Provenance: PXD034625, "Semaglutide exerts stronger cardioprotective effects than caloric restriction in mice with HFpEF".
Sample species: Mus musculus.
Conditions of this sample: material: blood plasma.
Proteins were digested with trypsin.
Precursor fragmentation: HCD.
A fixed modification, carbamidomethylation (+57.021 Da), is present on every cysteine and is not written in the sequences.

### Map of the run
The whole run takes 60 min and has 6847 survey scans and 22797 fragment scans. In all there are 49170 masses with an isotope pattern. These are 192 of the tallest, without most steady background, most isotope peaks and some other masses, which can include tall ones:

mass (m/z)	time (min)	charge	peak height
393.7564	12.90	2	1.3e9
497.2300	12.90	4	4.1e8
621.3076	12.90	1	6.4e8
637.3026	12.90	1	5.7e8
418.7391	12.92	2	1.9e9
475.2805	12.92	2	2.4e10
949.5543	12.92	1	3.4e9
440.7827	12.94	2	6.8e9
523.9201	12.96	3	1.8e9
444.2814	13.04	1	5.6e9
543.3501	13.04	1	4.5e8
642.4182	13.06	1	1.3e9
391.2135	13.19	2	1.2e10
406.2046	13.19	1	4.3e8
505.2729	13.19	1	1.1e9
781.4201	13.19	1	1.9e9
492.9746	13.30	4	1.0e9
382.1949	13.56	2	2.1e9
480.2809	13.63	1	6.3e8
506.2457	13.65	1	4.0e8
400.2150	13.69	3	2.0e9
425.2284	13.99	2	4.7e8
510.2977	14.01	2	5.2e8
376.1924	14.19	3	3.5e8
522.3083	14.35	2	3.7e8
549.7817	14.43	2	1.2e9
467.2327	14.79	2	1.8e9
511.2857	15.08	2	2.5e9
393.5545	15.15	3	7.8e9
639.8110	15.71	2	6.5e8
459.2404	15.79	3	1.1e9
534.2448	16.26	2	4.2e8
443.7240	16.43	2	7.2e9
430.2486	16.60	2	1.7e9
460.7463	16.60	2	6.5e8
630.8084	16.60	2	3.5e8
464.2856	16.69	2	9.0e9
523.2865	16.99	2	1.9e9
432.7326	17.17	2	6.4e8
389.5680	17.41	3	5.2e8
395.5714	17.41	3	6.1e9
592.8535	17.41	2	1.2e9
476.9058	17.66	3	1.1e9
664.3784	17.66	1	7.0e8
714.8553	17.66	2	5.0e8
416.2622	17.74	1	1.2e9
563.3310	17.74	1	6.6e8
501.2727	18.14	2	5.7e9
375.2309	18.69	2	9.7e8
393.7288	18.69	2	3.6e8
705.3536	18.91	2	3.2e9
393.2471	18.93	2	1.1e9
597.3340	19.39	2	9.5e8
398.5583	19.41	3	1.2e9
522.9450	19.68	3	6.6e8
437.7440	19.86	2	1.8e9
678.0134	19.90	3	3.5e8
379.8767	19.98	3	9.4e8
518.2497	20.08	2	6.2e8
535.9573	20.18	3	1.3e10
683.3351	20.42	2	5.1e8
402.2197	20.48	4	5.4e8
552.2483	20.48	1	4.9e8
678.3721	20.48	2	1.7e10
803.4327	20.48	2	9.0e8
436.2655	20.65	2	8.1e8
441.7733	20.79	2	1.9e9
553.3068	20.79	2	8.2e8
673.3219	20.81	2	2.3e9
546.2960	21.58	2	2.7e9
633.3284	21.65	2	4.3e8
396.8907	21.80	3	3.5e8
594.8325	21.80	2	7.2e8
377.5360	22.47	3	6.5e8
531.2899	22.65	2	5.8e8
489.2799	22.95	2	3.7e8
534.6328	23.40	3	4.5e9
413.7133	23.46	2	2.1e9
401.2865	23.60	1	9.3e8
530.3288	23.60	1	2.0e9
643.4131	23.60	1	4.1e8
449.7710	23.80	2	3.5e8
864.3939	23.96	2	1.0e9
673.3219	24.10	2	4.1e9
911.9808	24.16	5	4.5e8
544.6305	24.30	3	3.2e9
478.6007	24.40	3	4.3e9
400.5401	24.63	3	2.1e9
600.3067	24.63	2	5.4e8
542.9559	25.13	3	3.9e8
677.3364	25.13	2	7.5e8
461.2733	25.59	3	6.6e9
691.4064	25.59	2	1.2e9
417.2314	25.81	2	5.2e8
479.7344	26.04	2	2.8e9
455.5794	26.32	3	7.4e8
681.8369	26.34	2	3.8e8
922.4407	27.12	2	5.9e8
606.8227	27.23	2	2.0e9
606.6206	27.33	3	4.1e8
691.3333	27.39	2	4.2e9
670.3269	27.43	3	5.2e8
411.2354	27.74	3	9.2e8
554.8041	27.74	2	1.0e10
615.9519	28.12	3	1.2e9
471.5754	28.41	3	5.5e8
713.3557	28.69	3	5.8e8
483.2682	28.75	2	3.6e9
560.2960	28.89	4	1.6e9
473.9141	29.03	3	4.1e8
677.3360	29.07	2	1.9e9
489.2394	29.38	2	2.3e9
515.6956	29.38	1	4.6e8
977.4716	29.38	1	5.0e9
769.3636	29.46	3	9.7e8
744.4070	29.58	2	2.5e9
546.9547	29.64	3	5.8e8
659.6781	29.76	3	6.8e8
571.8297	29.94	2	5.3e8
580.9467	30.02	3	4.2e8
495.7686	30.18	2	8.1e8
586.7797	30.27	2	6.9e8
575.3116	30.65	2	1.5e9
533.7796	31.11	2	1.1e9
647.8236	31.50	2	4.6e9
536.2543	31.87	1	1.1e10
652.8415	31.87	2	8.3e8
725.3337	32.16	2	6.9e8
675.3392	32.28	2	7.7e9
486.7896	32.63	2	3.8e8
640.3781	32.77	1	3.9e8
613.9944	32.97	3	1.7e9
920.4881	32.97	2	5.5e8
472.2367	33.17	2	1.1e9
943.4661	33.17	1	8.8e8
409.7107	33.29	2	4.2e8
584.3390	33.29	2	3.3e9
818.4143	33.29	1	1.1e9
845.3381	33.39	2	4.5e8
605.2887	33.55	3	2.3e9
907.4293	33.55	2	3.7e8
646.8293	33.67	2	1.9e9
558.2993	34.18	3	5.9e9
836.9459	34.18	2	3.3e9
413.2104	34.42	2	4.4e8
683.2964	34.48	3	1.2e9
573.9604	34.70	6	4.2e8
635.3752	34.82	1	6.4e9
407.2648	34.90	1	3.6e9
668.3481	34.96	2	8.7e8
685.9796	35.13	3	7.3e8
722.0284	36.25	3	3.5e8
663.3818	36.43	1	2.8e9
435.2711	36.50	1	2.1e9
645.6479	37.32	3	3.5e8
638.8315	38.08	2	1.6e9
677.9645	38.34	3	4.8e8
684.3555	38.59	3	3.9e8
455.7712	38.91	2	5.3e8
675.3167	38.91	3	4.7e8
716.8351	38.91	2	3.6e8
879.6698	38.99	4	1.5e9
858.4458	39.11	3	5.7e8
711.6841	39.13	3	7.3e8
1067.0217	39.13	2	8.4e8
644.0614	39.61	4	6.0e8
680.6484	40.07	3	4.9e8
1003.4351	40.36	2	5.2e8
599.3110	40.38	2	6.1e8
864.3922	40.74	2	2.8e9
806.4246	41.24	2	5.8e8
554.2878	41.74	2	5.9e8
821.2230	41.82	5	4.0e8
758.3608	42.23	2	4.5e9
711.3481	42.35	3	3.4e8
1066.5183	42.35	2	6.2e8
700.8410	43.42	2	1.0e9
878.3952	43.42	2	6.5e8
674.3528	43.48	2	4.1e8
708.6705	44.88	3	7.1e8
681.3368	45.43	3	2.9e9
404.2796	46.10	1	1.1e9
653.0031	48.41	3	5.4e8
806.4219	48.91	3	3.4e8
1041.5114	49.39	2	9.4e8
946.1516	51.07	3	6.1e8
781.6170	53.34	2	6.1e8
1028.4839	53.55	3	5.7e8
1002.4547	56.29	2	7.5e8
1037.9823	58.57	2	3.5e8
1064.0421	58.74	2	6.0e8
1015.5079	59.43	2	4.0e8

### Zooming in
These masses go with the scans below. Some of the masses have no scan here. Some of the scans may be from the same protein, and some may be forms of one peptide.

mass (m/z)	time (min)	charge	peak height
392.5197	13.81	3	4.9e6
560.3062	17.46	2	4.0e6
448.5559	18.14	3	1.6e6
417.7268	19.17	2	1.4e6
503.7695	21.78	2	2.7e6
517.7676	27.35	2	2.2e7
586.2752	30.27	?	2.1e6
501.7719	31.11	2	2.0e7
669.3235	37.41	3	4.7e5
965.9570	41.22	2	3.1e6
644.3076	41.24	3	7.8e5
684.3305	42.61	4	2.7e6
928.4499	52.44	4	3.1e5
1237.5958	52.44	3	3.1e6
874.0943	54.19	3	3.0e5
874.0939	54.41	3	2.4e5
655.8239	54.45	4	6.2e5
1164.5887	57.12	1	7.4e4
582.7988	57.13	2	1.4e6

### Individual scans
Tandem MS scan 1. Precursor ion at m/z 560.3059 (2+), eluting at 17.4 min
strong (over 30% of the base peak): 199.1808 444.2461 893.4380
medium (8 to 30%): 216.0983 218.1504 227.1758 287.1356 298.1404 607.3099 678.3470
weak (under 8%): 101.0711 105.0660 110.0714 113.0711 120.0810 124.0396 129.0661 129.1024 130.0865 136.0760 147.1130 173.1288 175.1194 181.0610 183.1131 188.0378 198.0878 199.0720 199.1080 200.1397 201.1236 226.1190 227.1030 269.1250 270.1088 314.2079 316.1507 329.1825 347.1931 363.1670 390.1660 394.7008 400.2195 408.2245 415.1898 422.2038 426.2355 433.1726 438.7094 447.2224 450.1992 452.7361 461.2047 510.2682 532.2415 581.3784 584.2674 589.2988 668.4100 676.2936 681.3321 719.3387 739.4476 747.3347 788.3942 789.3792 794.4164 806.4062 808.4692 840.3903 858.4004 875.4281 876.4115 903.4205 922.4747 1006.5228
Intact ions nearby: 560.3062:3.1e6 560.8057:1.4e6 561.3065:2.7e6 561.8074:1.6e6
Ranking:
1. IISQAYPEAK (confidence 99%)
Explained peaks: a2 199.18; y4 444.25; y8 893.44; y6 678.35; b2 227.18; y2 218.15; internal SQA 287.14; y5 607.31; internal SQ 216.10; internal PEA 298.14; y9 1006.52; y1-18 129.10; y7-17 789.38; internal PE 227.10; y7 806.41; y1 147.11; internal SQAY 450.20; Imm-Q 101.07; y4-18 426.24; Imm-Y 136.08; y2-17 201.12; y7-18^2+ 394.70; y1-17 130.09; y3-18 329.18; y2-18 200.14; internal YPE 390.17; y3 347.19; internal ISQA 400.22; internal AYPE 461.20; b3 314.21; y8-18 875.43; internal PE-28 199.11; y8-17 876.41; y5-18 589.30; y7-18 788.39; y8-17^2+ 438.71; internal SQ-18 198.09; internal SQA-18 269.13; internal QAY 363.17; y8^2+ 447.22

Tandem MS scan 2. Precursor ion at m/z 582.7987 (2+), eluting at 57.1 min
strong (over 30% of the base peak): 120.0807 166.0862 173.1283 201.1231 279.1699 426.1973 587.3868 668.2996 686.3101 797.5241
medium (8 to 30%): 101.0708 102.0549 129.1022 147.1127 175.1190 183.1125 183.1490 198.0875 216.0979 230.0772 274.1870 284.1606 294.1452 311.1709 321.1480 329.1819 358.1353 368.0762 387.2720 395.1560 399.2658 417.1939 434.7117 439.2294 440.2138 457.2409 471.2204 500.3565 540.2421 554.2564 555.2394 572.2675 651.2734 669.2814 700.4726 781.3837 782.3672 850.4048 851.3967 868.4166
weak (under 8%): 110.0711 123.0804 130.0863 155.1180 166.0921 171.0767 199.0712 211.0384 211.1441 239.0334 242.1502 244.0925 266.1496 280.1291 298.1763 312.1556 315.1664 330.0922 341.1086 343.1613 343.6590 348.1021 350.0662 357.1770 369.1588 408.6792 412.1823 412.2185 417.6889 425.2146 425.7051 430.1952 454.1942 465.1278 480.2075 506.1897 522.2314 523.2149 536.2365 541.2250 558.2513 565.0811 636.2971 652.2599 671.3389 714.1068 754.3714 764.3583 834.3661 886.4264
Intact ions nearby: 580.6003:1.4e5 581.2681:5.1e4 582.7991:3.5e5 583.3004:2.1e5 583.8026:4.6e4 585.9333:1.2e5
Ranking:
1. QSIQDNISLF (confidence 99%)
Explained peaks: Imm-F 120.08; y1 166.09; internal SI-28 173.13; b6 686.31; internal SI 201.12; y2 279.17; b6-18 668.30; b3 329.18; a1 101.07; internal QDN 358.14; b5-18 554.26; b8-18 868.42; b4-18 439.23; b5 572.27; b3-18 311.17; b6-17 669.28; internal IQDN 471.22; internal SI-18 183.11; b5-17 555.24; b7-17 782.37; b4-17 440.21; internal DN 230.08; b4 457.24; b2 216.10; b7-18 781.38; b2-18 198.09; internal IQ 242.15; b3-17 312.16; internal QD 244.09; internal DNI 343.16; b2-17 199.07; internal DNIS 430.20; internal IQD 357.18; b8 886.43; internal NIS 315.17

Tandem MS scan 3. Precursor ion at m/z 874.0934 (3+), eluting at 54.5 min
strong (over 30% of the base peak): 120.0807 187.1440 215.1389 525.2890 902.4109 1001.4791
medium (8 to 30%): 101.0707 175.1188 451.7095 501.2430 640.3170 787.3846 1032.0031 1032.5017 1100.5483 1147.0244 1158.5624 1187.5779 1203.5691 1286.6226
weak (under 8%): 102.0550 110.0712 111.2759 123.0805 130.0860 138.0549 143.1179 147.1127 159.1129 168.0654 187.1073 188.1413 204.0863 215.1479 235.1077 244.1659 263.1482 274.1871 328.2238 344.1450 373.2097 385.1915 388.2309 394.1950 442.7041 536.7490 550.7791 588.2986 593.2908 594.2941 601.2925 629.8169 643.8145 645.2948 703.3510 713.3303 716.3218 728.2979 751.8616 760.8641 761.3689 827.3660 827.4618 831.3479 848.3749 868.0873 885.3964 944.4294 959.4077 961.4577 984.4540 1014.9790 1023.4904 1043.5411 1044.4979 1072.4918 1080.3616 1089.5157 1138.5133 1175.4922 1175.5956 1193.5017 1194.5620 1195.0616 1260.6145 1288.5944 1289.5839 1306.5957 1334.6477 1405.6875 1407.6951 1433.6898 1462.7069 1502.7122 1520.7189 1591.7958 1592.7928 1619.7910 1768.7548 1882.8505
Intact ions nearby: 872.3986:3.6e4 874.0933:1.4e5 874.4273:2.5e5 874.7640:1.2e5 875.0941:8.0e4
Ranking:
1. TILDDLRTDDQFSVVDFN(+0.98)HNVR (confidence 99%)
Explained peaks: a2 187.14; y7 902.41; b2 215.14; y8 1001.48; y4 525.29; Imm-F 120.08; y20^2+ 1203.57; y6 787.38; b11 1286.62; y10 1187.58; y17^2+ isotope 1032.50; y9 1100.55; y19^2+ 1147.02; y1 175.12; b10 1158.56; y17^2+ 1032.00; y7^2+ 451.71; Imm-Q 101.07; y5 640.32; y8^2+ 501.24; y6^2+ 394.20; y20-17^2+ 1195.06; y3 388.23; b11^2+ 643.81; y18^2+ 1089.52; Imm-H 110.07; b13 1520.72; b13-18^2+ 751.86; b14 1619.79; y10^2+ 594.29; b12 1433.69; y11 1334.65; y20-18^2+ 1194.56; b9 1043.54; y2 274.19; y9^2+ 550.78; a12 1405.69; internal SV-28 159.11; b13-18 1502.71; y12 1462.71; internal SV 187.11; internal FS 235.11; y4^2+ 263.15; a14 isotope 1592.79; y19-17^2+ 1138.51; b7 827.46; b3 328.22; b13^2+ isotope 761.37; y8-17 984.45; internal LDD 344.15; p-18^3+ 868.09; y7-18^2+ 442.70; y17-17^2+ 1023.49; b13^2+ 760.86; a14 1591.80

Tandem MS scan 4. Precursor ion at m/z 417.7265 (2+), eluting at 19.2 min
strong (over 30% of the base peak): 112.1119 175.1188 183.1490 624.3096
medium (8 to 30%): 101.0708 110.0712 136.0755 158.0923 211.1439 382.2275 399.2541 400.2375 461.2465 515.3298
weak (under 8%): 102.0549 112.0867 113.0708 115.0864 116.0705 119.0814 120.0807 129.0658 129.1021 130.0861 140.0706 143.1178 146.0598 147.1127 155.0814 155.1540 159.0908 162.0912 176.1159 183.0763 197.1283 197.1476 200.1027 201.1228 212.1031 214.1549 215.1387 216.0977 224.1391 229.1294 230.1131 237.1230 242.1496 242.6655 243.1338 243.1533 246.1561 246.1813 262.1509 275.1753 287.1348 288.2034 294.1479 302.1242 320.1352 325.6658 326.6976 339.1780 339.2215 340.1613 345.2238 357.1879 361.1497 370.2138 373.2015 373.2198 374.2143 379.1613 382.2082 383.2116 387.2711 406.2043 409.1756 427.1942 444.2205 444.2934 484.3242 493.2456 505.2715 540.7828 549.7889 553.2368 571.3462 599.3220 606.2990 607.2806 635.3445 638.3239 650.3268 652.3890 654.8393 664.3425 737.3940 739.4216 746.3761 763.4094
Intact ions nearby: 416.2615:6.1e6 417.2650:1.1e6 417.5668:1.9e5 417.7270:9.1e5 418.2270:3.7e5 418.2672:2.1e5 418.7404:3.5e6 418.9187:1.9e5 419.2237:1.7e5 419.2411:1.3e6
Ranking: no peptide assigned

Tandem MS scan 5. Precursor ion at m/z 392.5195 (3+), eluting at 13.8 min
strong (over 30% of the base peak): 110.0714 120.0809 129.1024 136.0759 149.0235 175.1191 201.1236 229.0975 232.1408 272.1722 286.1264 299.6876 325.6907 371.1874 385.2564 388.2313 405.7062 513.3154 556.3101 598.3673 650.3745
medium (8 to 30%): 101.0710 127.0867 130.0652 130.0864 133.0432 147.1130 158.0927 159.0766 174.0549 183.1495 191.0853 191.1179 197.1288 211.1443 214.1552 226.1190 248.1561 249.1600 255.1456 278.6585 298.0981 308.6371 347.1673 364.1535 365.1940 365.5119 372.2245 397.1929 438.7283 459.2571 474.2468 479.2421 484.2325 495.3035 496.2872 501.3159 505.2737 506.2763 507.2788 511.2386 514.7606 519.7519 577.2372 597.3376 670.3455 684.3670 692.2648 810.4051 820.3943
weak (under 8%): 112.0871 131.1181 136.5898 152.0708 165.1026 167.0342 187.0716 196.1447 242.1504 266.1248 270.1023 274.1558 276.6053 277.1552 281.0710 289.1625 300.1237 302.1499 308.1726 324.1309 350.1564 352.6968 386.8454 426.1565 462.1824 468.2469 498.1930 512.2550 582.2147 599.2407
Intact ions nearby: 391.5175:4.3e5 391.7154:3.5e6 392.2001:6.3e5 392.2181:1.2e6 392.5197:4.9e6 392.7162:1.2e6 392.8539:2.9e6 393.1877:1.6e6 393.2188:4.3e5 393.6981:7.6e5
Ranking:
1. M(+15.99)AFCHQIPR (confidence 99%)
Explained peaks: y2 272.17; y4 513.32; Imm-F 120.08; Imm-H 110.07; y1 175.12; y3 385.26; y6^2+ 405.71; y5^2+ 325.69; y5 650.37; p-64^3+ 371.19; Imm-Q 101.07; y2-17 255.15; y6-17^2+ 397.19; a2 191.09; y4-17 496.29; Imm-C(cam) 133.04; y6 810.41; y8^2+ 514.76; y7^2+ 479.24; y4-18 495.30; y1-17 158.09; y2^2+ 136.59; internal CHQ 426.16; p-17^3+ 386.85; b5-64 599.24; Imm-R-17 112.09; b4-64 462.18; b3-64 302.15

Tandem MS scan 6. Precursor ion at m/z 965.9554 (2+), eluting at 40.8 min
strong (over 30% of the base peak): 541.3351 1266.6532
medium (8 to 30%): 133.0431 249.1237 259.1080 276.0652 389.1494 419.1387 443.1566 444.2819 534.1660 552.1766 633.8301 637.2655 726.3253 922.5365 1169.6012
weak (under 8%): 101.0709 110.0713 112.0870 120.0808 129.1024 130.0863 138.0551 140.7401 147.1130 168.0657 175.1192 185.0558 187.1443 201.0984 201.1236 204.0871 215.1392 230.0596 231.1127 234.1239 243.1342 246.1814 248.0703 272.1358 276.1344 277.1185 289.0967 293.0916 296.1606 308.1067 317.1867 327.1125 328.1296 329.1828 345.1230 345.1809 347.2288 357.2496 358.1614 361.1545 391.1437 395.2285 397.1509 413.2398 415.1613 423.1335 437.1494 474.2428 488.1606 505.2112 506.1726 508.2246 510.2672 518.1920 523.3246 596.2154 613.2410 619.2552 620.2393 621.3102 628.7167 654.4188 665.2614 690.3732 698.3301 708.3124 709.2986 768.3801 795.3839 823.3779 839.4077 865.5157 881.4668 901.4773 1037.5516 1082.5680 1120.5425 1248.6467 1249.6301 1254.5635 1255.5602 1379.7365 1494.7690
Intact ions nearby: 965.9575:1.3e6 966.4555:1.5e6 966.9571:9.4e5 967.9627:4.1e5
Ranking:
1. EFCDLPSCGPNLPPTVK (confidence 99%)
Explained peaks: y12 1266.65; y5 541.34; internal CD 276.07; Imm-C(cam) 133.04; b4-18 534.17; b3-18 419.14; b4 552.18; y9 922.54; a2 249.12; y12^2+ 633.83; b2-18 259.11; a5 637.27; internal CDL 389.15; y11 1169.60; y4 444.28; y8 865.52; y1 147.11; y10 1082.57; internal FCD 423.13; Imm-F 120.08; b2 277.12; y5-18 523.32; internal PSCGPN 613.24; b5 665.26; y13 1379.74; y12-17 1249.63; y6 654.42; b3 437.15; y14 1494.77; y12-18 1248.65; y1-18 129.10; internal PSC-18 327.11; y13^2+ 690.37; internal PPTV 395.23; internal FC 308.11; y2 246.18; internal SC 248.07; y1-17 130.09; internal PSC 345.12; y3 347.23; internal PPT 296.16; internal TV 201.12; internal SC-18 230.06

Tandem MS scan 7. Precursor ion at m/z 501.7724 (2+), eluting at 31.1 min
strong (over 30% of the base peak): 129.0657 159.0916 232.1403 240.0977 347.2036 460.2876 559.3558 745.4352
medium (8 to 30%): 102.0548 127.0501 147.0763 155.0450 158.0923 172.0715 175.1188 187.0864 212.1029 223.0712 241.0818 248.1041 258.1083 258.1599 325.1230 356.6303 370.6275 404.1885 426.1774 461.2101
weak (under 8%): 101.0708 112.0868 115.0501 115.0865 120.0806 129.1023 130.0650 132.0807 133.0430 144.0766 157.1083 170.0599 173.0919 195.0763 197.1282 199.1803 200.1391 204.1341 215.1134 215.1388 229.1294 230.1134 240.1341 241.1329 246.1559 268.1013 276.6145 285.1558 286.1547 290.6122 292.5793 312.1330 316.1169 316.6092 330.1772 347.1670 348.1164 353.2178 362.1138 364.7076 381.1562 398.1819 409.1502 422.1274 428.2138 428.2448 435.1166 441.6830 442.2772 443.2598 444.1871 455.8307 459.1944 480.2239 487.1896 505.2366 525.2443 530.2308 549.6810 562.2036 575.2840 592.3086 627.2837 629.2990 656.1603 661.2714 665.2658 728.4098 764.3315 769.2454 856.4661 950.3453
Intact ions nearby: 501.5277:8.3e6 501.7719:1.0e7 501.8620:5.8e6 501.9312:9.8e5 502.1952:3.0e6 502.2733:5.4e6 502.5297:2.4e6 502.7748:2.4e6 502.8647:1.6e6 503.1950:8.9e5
Ranking:
1. EQWVLTAR (confidence 99%)
Explained peaks: y6 745.44; y4 460.29; Imm-W 159.09; y5 559.36; y3 347.20; b2-18 240.10; y1 175.12; a1 102.05; b2 258.11; b3-18 426.18; internal WV-28 258.16; b2-17 241.08; y1-17 158.09; y2 246.16; y3-17 330.18; y6-17^2+ 364.71; y7-17 856.47; y7-18^2+ 428.24; y2-17 229.13; Imm-Q 101.07; internal WV 286.15; b3 444.19; y4-18 442.28; y4-17 443.26; Imm-R-17 112.09; internal TA 173.09; y1-18 157.11; a2 230.11; y6-17 728.41; internal LT-18 197.13; internal LT 215.14; b4-18 525.24

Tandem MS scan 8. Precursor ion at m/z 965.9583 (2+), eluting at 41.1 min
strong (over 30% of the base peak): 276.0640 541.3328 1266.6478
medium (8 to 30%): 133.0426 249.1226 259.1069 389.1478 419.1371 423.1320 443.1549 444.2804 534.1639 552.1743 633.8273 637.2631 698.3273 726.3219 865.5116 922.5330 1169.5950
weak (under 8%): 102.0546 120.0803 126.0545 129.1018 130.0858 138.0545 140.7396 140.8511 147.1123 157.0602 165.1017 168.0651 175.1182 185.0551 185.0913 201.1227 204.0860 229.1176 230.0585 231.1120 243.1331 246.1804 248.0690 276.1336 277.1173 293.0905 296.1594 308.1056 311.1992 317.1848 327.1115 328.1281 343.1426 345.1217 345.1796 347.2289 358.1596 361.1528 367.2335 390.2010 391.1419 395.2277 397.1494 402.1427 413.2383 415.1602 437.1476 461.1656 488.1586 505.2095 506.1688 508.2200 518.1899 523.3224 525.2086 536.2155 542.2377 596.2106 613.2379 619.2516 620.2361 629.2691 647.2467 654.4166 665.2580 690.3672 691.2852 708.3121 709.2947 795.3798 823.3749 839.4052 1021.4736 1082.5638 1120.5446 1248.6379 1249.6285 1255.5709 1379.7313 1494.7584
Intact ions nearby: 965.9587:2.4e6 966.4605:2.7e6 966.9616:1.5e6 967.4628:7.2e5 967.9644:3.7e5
The same precursor as scan 6 and at about the same time. The peaks in common include scan 6's y9, y10, y11, y12, y12^2+, y13, y13^2+ and y14.
Ranking:
1. EFCDLPSCGPNLPPTVK (confidence 99%)
Explained peaks: y5 541.33; y12 1266.65; internal CD 276.06; Imm-C(cam) 133.04; b4-18 534.16; b3-18 419.14; b4 552.17; y9 922.53; a2 249.12; b2-18 259.11; internal CDL 389.15; y4 444.28; y11 1169.60; y12^2+ 633.83; internal FCD 423.13; y8 865.51; a5 637.26; b2 277.12; y10 1082.56; y5-18 523.32; internal PSCGPN 613.24; y6 654.42; y1 147.11; y12-17 1249.63; b3 437.15; b5 665.26; internal PPTV 395.23; y13 1379.73; Imm-F 120.08; y12-18 1248.64; y14 1494.76; y2 246.18; internal FC 308.11; internal PSC-18 327.11; y1-18 129.10; internal PSCG 402.14; y1-17 130.09; internal SC 248.07; internal PSC 345.12; internal PPT 296.16; b5-18 647.25; internal DL 229.12; internal TV 201.12; y3 347.23; y13^2+ 690.37; internal FCDL 536.22; a1 102.05; internal PS 185.09; internal SC-18 230.06

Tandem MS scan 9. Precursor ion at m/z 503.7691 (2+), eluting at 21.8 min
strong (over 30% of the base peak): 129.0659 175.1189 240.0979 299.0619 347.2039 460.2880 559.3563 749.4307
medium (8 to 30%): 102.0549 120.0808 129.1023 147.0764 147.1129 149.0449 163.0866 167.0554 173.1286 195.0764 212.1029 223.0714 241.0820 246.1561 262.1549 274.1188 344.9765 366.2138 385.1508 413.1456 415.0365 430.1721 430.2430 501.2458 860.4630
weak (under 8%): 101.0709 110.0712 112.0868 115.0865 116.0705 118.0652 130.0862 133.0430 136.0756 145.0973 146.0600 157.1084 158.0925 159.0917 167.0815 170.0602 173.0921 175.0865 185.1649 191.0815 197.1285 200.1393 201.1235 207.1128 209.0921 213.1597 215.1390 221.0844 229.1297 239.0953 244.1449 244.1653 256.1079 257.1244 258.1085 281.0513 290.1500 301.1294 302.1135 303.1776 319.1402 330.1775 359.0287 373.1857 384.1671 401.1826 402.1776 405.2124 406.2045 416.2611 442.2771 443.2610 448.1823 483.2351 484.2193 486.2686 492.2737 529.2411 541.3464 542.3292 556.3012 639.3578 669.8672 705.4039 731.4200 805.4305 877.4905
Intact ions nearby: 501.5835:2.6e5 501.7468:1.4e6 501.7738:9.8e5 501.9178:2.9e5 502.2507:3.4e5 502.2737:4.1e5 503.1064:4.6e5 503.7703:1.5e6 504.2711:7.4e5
Against scan 7, this peptide measures about 3.99 Da heavier. Shared peaks include scan 7's b2, y1, y2, y3, y4 and y5. Moved by the same mass: scan 7's b3 to 448.18, y6 to 749.43.
Ranking:
1. EQW(+3.99)VLTAR (confidence 90%)
Explained peaks: y4 460.29; y6 749.43; y5 559.36; b2-18 240.10; y3 347.20; y1 175.12; a1 102.05; y2 246.16; b3-18 430.17; y6-18^2+ 366.21; internal W(+3.99)V-28 262.15; y7-18^2+ 430.24; y7-17 860.46; b2-17 241.08; b2 258.11; y6-18 731.42; y3-17 330.18; y1-17 158.09; Imm-Q 101.07; y2-17 229.13; internal W(+3.99)V 290.15; internal LT-18 197.13; y4-17 443.26; internal TA 173.09; internal TA-28 145.10; y4-18 442.28; Imm-R-17 112.09; b4-18 529.24; y5-18 541.35; y7 877.49; internal LT 215.14; internal QW(+3.99) 319.14; Imm-W 159.09; internal VL-28 185.16; b3 448.18; y1-18 157.11; internal VL 213.16; y5-17 542.33

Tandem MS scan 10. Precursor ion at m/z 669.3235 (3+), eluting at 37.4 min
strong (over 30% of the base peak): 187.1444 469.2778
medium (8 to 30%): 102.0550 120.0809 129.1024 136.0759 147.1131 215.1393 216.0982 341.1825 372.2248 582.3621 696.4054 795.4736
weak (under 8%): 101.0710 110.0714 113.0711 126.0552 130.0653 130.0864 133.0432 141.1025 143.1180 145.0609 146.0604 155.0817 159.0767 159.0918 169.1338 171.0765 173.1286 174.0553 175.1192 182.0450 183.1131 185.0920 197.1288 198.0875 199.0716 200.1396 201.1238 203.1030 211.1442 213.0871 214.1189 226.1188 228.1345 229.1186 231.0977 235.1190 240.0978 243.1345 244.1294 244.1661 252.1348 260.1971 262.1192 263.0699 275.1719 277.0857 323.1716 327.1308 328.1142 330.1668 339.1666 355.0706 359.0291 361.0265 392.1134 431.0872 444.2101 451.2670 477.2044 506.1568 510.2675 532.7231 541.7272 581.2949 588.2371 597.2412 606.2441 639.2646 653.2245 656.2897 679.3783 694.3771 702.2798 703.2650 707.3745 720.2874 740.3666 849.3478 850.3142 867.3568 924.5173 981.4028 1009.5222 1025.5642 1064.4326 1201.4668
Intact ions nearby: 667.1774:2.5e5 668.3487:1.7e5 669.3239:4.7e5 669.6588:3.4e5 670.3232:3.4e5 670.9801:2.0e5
Ranking:
1. TLDM(+15.99)ENFNTEVNIPPGAK (confidence 99%)
Explained peaks: y5 469.28; a2 187.14; Imm-F 120.08; Imm-E 102.06; y7 696.41; y8 795.47; y1-18 129.10; y4 372.22; b2 215.14; y1 147.11; y6 582.36; internal NT 216.10; internal VN 214.12; internal TE 231.10; y1-17 130.09; b6 720.29; y2-18 200.14; internal DM(+15.99) 263.07; internal PPGA 323.17; internal NT-18 198.09; y9 924.52; internal PGA 226.12; y2-17 201.12; b3 330.17; internal NI 228.13; b7 867.36; b5 606.24; internal TE-18 213.09; y10 1025.56; internal TE-28 203.10; y3 275.17; internal DM(+15.99)EN 506.16; b6-17 703.27; y7-17 679.38; b9-18 1064.43; b4 477.20; internal NF 262.12; internal PPG 252.13; internal DM(+15.99)E 392.11; b5-18 588.24; b2-18 197.13; b7-18 849.35; b6-64 656.29; internal LD 229.12; internal M(+15.99)E 277.09; internal PG 155.08; internal IP 211.14; b8 981.40; internal NTEV 444.21; b6-18 702.28

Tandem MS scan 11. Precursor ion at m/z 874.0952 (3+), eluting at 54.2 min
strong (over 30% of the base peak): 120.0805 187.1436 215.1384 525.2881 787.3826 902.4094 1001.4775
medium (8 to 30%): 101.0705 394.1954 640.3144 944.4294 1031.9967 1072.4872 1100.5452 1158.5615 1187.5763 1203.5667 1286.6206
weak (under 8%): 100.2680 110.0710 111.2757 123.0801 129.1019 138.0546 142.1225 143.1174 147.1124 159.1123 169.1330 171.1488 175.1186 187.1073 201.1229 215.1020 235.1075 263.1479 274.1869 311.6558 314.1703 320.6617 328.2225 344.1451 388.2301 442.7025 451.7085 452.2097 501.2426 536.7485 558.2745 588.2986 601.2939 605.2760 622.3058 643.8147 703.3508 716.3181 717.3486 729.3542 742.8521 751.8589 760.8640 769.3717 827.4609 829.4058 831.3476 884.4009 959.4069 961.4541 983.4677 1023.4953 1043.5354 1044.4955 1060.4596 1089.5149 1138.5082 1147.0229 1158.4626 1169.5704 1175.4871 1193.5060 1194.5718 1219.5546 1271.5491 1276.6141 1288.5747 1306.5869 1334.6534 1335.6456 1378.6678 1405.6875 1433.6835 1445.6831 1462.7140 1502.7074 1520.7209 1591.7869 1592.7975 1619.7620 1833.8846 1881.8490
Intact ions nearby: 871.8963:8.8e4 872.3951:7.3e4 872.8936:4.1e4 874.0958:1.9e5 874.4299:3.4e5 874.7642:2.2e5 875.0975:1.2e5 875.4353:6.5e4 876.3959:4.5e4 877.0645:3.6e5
Same precursor as scan 3 and at about the same time. Recurring here: that scan's y9, y10, y11, y12, y17^2+, y18^2+, y19^2+ and y20^2+.
Ranking:
1. TILDDLRTDDQFSVVDFN(+0.98)HNVR (confidence 99%)
Explained peaks: a2 187.14; y4 525.29; b2 215.14; y8 1001.48; y6 787.38; Imm-F 120.08; y7 902.41; y5 640.31; b11 1286.62; y20^2+ 1203.57; y10 1187.58; b10 1158.56; y9 1100.55; y17^2+ 1032.00; Imm-Q 101.07; y6^2+ 394.20; y8^2+ 501.24; y1 175.12; y3 388.23; b13-18^2+ 751.86; b13 1520.72; b13-18 1502.71; internal SV 187.11; y19^2+ 1147.02; internal SV-28 159.11; b11^2+ 643.81; b12 1433.68; y4^2+ 263.15; y20-18^2+ 1194.57; y7-18 884.40; b9 1043.54; y8-18 983.47; y2 274.19; b3 328.22; b12^2+ 717.35; y5^2+ 320.66; Imm-H 110.07; a12 1405.69; y18^2+ 1089.51; b7 827.46; y11 isotope 1335.65; internal FS 235.11; y7^2+ 451.71; y19-17^2+ 1138.51; b13^2+ 760.86; y11 1334.65; internal LDD 344.15; internal VVD 314.17; y10-18 1169.57; b16 1833.88; y12-17 1445.68; internal VD 215.10; y12 1462.71; b5 558.27; y7-18^2+ 442.70

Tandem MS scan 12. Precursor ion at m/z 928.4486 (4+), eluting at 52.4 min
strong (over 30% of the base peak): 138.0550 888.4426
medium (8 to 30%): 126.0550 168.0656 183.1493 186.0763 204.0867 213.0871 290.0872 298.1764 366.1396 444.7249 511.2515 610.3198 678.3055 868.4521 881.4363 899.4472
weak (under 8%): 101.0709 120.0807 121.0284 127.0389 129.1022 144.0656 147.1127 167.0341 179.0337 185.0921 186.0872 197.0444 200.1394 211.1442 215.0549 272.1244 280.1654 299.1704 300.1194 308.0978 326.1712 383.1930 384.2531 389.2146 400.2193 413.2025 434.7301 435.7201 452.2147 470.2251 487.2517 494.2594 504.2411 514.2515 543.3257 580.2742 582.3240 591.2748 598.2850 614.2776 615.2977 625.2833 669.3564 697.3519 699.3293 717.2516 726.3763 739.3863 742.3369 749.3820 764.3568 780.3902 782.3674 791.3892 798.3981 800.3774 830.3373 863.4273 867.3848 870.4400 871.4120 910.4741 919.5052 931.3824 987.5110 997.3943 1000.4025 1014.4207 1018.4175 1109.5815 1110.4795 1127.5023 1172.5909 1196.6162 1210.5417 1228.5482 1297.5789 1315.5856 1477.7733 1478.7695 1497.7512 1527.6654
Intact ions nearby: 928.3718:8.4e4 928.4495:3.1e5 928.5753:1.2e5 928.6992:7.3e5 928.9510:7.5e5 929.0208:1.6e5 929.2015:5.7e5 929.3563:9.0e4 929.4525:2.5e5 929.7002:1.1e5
Ranking:
1. TTSPDLGQVPLSPDDNQM(+15.99)ITSPDLGQVPLSSDNQK (confidence 90%)
Explained peaks: y8 888.44; y8^2+ 444.72; b9 899.45; y6 678.31; internal PDLGQ 511.25; b9-18 881.44; internal PDLGQV 610.32; internal PLS 298.18; y9 987.51; internal PDL 326.17; b8 800.38; y7 791.39; Imm-Q 101.07; internal SPD 300.12; y11 1172.59; b8-18 782.37; y5 591.27; y8-17 871.41; y3 389.21; internal LGQ 299.17; internal PDLG 383.19; b12 1196.62; internal SPDL 413.20; b11 1109.58; y14^2+ 749.38; b2-18 185.09; y1-18 129.10; y9^2+ 494.26; b3-18 272.12; y1 147.11; y14 1497.75; y8-18 870.44; internal PDDNQM(+15.99) 717.25; b6 615.30; y8-18^2+ 435.72; internal PLSPDD 625.28; y4 504.24; internal PLS-18 280.17; internal PLSSDN 614.28

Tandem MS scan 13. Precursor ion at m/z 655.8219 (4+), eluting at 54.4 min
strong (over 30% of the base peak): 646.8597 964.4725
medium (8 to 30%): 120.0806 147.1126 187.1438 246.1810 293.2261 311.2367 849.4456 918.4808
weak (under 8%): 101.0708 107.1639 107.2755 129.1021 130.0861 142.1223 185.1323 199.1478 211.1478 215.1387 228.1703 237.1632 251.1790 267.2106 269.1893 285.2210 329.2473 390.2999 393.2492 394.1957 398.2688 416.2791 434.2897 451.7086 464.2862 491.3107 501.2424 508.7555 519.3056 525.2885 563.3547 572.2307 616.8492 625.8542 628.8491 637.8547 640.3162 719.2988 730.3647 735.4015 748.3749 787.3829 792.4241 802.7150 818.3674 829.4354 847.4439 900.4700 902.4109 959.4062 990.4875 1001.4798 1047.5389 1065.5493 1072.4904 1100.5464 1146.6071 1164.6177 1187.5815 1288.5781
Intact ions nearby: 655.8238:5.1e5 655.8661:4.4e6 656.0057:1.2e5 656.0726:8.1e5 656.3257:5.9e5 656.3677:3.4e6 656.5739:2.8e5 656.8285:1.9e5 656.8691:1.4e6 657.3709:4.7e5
The same neutral mass as scan 3, in a different charge state and at about the same time. Recurring here: scan 3's y6, y6^2+, y7, y7^2+, y8, y8^2+, y9 and y10.
Ranking:
1. TILDDLRTDDQFSVVDFN(+0.98)HNVR (confidence 85%)
2. other (confidence 15%)
Explained peaks: a2 187.14; Imm-F 120.08; y8 1001.48; y7 902.41; b2 215.14; y4 525.29; Imm-Q 101.07; y6 787.38; y8^2+ 501.24; y9 1100.55; y5 640.32; y10 1187.58; y6^2+ 394.20; y20^3+ 802.72; y7^2+ 451.71

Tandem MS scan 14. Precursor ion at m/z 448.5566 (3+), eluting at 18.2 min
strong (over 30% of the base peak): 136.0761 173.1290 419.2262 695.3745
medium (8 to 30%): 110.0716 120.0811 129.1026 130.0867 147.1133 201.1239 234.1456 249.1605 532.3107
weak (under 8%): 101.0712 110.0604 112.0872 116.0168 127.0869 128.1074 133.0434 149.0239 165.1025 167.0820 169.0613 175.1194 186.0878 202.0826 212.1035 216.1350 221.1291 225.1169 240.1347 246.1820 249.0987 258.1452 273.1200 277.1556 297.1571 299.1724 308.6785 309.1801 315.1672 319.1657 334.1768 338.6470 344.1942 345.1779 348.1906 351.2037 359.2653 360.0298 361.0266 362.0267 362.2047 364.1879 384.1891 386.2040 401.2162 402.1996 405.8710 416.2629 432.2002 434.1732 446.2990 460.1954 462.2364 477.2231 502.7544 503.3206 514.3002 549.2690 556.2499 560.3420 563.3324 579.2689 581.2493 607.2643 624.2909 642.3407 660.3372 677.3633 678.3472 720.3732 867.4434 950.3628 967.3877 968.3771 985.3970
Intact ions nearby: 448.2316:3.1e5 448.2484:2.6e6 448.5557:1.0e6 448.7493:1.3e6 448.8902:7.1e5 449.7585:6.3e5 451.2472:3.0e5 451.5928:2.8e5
Ranking:
1. (+26.02)-QGQHFCGGSLVK (confidence 65%)
2. other (confidence 35%)
Explained peaks: y1 147.11; Imm-F 120.08; y1-18 129.10; y1-17 130.09; Imm-H 110.07; y6 560.34; Imm-C(cam) 133.04; y2 246.18; b4-17 460.20; y7 720.37; Imm-Q 101.07; b5-17 607.26; a1 127.09; y8 867.44; b9-18 967.39; b5 624.29; y5 503.32; b2 212.10; y9^2+ 502.75; b4 477.22; b9 985.40; y4 446.30; b9-17 968.38; y3 359.27

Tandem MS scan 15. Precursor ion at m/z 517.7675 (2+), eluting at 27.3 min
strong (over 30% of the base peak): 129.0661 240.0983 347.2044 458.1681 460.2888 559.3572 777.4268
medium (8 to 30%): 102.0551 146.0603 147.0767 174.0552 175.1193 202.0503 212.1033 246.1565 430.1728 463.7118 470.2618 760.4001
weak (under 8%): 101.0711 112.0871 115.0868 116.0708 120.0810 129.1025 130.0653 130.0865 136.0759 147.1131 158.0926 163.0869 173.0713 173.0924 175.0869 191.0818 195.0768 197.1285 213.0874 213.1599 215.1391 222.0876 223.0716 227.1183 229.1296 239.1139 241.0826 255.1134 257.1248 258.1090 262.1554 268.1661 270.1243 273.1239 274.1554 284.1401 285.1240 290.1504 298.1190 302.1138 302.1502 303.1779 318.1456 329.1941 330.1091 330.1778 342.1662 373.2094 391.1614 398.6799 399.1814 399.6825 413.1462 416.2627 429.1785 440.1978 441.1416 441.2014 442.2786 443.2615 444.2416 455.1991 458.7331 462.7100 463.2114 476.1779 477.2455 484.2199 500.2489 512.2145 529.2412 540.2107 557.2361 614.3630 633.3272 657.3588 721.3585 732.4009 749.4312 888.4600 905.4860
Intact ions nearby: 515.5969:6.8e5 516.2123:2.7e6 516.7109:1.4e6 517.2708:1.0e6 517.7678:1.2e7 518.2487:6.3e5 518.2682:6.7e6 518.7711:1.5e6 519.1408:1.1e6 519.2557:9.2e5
Relative to scan 7, the neutral mass is about 31.99 Da heavier. The peaks in common include scan 7's b2, y1, y2, y3, y4 and y5. Shifted by that mass: scan 7's b3 to 476.18, y6 to 777.43.
Ranking:
1. EQW(+31.99)VLTAR (confidence 90%)
Explained peaks: y4 460.29; y3 347.20; y5 559.36; b2-18 240.10; y6 777.43; b3-18 458.17; y1 175.12; y6-17 760.40; a1 102.06; y2 246.16; internal W(+31.99)V-28 290.15; y3-17 330.18; y7-18^2+ 444.24; y2-17 229.13; y7-17 888.46; b2 258.11; y4-17 443.26; y4-18 442.28; b2-17 241.08; y1-17 158.09; Imm-Q 101.07; internal W(+31.99)V 318.15; b3 476.18; b4-18 557.24; internal TA 173.09; internal LT 215.14; Imm-R-17 112.09; y7 905.49; y3-18 329.19; internal LT-18 197.13; internal VL 213.16

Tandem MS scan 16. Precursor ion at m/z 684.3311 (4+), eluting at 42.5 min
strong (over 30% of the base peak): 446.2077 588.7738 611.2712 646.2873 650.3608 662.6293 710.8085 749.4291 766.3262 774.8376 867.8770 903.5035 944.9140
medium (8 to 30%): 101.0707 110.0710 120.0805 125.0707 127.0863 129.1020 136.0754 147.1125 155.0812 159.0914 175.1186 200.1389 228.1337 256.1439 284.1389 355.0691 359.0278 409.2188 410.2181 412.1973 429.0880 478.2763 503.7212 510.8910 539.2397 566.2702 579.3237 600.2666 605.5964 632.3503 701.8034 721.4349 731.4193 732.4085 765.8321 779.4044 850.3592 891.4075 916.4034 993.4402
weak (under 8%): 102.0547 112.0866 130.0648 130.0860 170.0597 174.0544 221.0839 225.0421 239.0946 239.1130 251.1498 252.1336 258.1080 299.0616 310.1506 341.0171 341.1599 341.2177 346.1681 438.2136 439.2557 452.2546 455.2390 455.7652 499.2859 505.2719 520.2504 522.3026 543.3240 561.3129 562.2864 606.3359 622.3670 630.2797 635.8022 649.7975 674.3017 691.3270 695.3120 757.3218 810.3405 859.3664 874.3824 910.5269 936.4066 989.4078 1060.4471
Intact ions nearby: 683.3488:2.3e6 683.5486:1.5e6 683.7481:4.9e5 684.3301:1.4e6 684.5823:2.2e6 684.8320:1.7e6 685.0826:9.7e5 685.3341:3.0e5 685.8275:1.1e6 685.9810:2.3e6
Ranking:
1. NLLHTAVPGPWQEDVADAEECARR (confidence 99%)
Explained peaks: y13^2+ 774.84; b7 749.43; y12^2+ 710.81; y14^2+ 867.88; y13-17^2+ 766.33; y17^3+ 662.63; y11^2+ 646.29; b6 650.36; y16^2+ 944.91; y10^2+ 588.77; y7^2+ 446.21; b9 903.50; y15^3+ 611.27; y17^2+ 993.44; y15^2+ 916.40; internal PW-28 256.14; internal PG 155.08; b6-18 632.35; y9^2+ 539.24; y1 175.12; y13-18^2+ 765.83; Imm-H 110.07; internal PW 284.14; b7-18 731.42; b5 579.32; b4 478.28; y7 891.41; a2 200.14; y12-18^2+ 701.80; a7 721.43; internal PG-28 127.09; Imm-W 159.09; internal HTAV 409.22; b2 228.13; internal PGPWQ 566.27; y8^2+ 503.72; internal PWQ 412.20; Imm-Q 101.07; b7-17 732.41; y8-17 989.41; y16^3+ 630.28; Imm-E 102.05; internal HTA 310.15; y9-17 1060.45; internal HT 239.11; y16-17^2+ 936.41; Imm-R-17 112.09; internal PGPW 438.21; internal PGP 252.13; internal LH 251.15; y4 562.29; y5-17 674.30; y14-17^2+ 859.37; internal QE 258.11; y5^2+ 346.17; b5-18 561.31; y7-17 874.38; internal PGPWQE 695.31; b9^2+ 452.25; b3 341.22; internal GPW 341.16; y5 691.33; a6 622.37

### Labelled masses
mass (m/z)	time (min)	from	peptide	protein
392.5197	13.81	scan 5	M(+15.99)AFCHQIPR	Mst1
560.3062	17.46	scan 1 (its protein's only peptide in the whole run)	IISQAYPEAK	Prl (rests on one peptide)
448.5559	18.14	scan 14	(+26.02)-QGQHFCGGSLVK (uncertain)	Mst1, if the peptide is right
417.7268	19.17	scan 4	not assigned	-
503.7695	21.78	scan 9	EQW(+3.99)VLTAR	Mst1
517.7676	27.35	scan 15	EQW(+31.99)VLTAR	Mst1
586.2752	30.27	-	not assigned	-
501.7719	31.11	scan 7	EQWVLTAR	Mst1
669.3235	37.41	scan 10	TLDM(+15.99)ENFNTEVNIPPGAK	Itih2
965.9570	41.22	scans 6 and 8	EFCDLPSCGPNLPPTVK	Mst1
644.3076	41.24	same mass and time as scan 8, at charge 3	EFCDLPSCGPNLPPTVK	Mst1
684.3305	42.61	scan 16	NLLHTAVPGPWQEDVADAEECARR	Mst1
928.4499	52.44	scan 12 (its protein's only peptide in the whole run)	TTSPDLGQVPLSPDDNQM(+15.99)ITSPDLGQVPLSSDNQK	F5 (rests on one peptide)
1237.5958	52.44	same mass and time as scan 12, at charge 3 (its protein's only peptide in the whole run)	TTSPDLGQVPLSPDDNQM(+15.99)ITSPDLGQVPLSSDNQK	F5 (rests on one peptide)
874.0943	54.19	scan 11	TILDDLRTDDQFSVVDFN(+0.98)HNVR	Itih2
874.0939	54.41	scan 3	TILDDLRTDDQFSVVDFN(+0.98)HNVR	Itih2
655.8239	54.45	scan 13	TILDDLRTDDQFSVVDFN(+0.98)HNVR	Itih2
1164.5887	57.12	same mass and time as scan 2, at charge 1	QSIQDNISLF	Itih2
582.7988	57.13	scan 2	QSIQDNISLF	Itih2

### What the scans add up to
- Scans 2, 3, 10, 11 and 13: 3 peptides of Inter-alpha-trypsin inhibitor heavy chain H2 (Itih2, Q61703). These scans cover residues 159-176, 335-356 and 440-449 of its 946 residues.
- Scans 5, 6, 7, 8, 9, 15 and 16: 4 peptides of Hepatocyte growth factor-like protein (Mst1, P26928). These scans cover residues 36-59, 261-277, 361-369 and 519-526 of its 716 residues. Scan 14 may belong here too.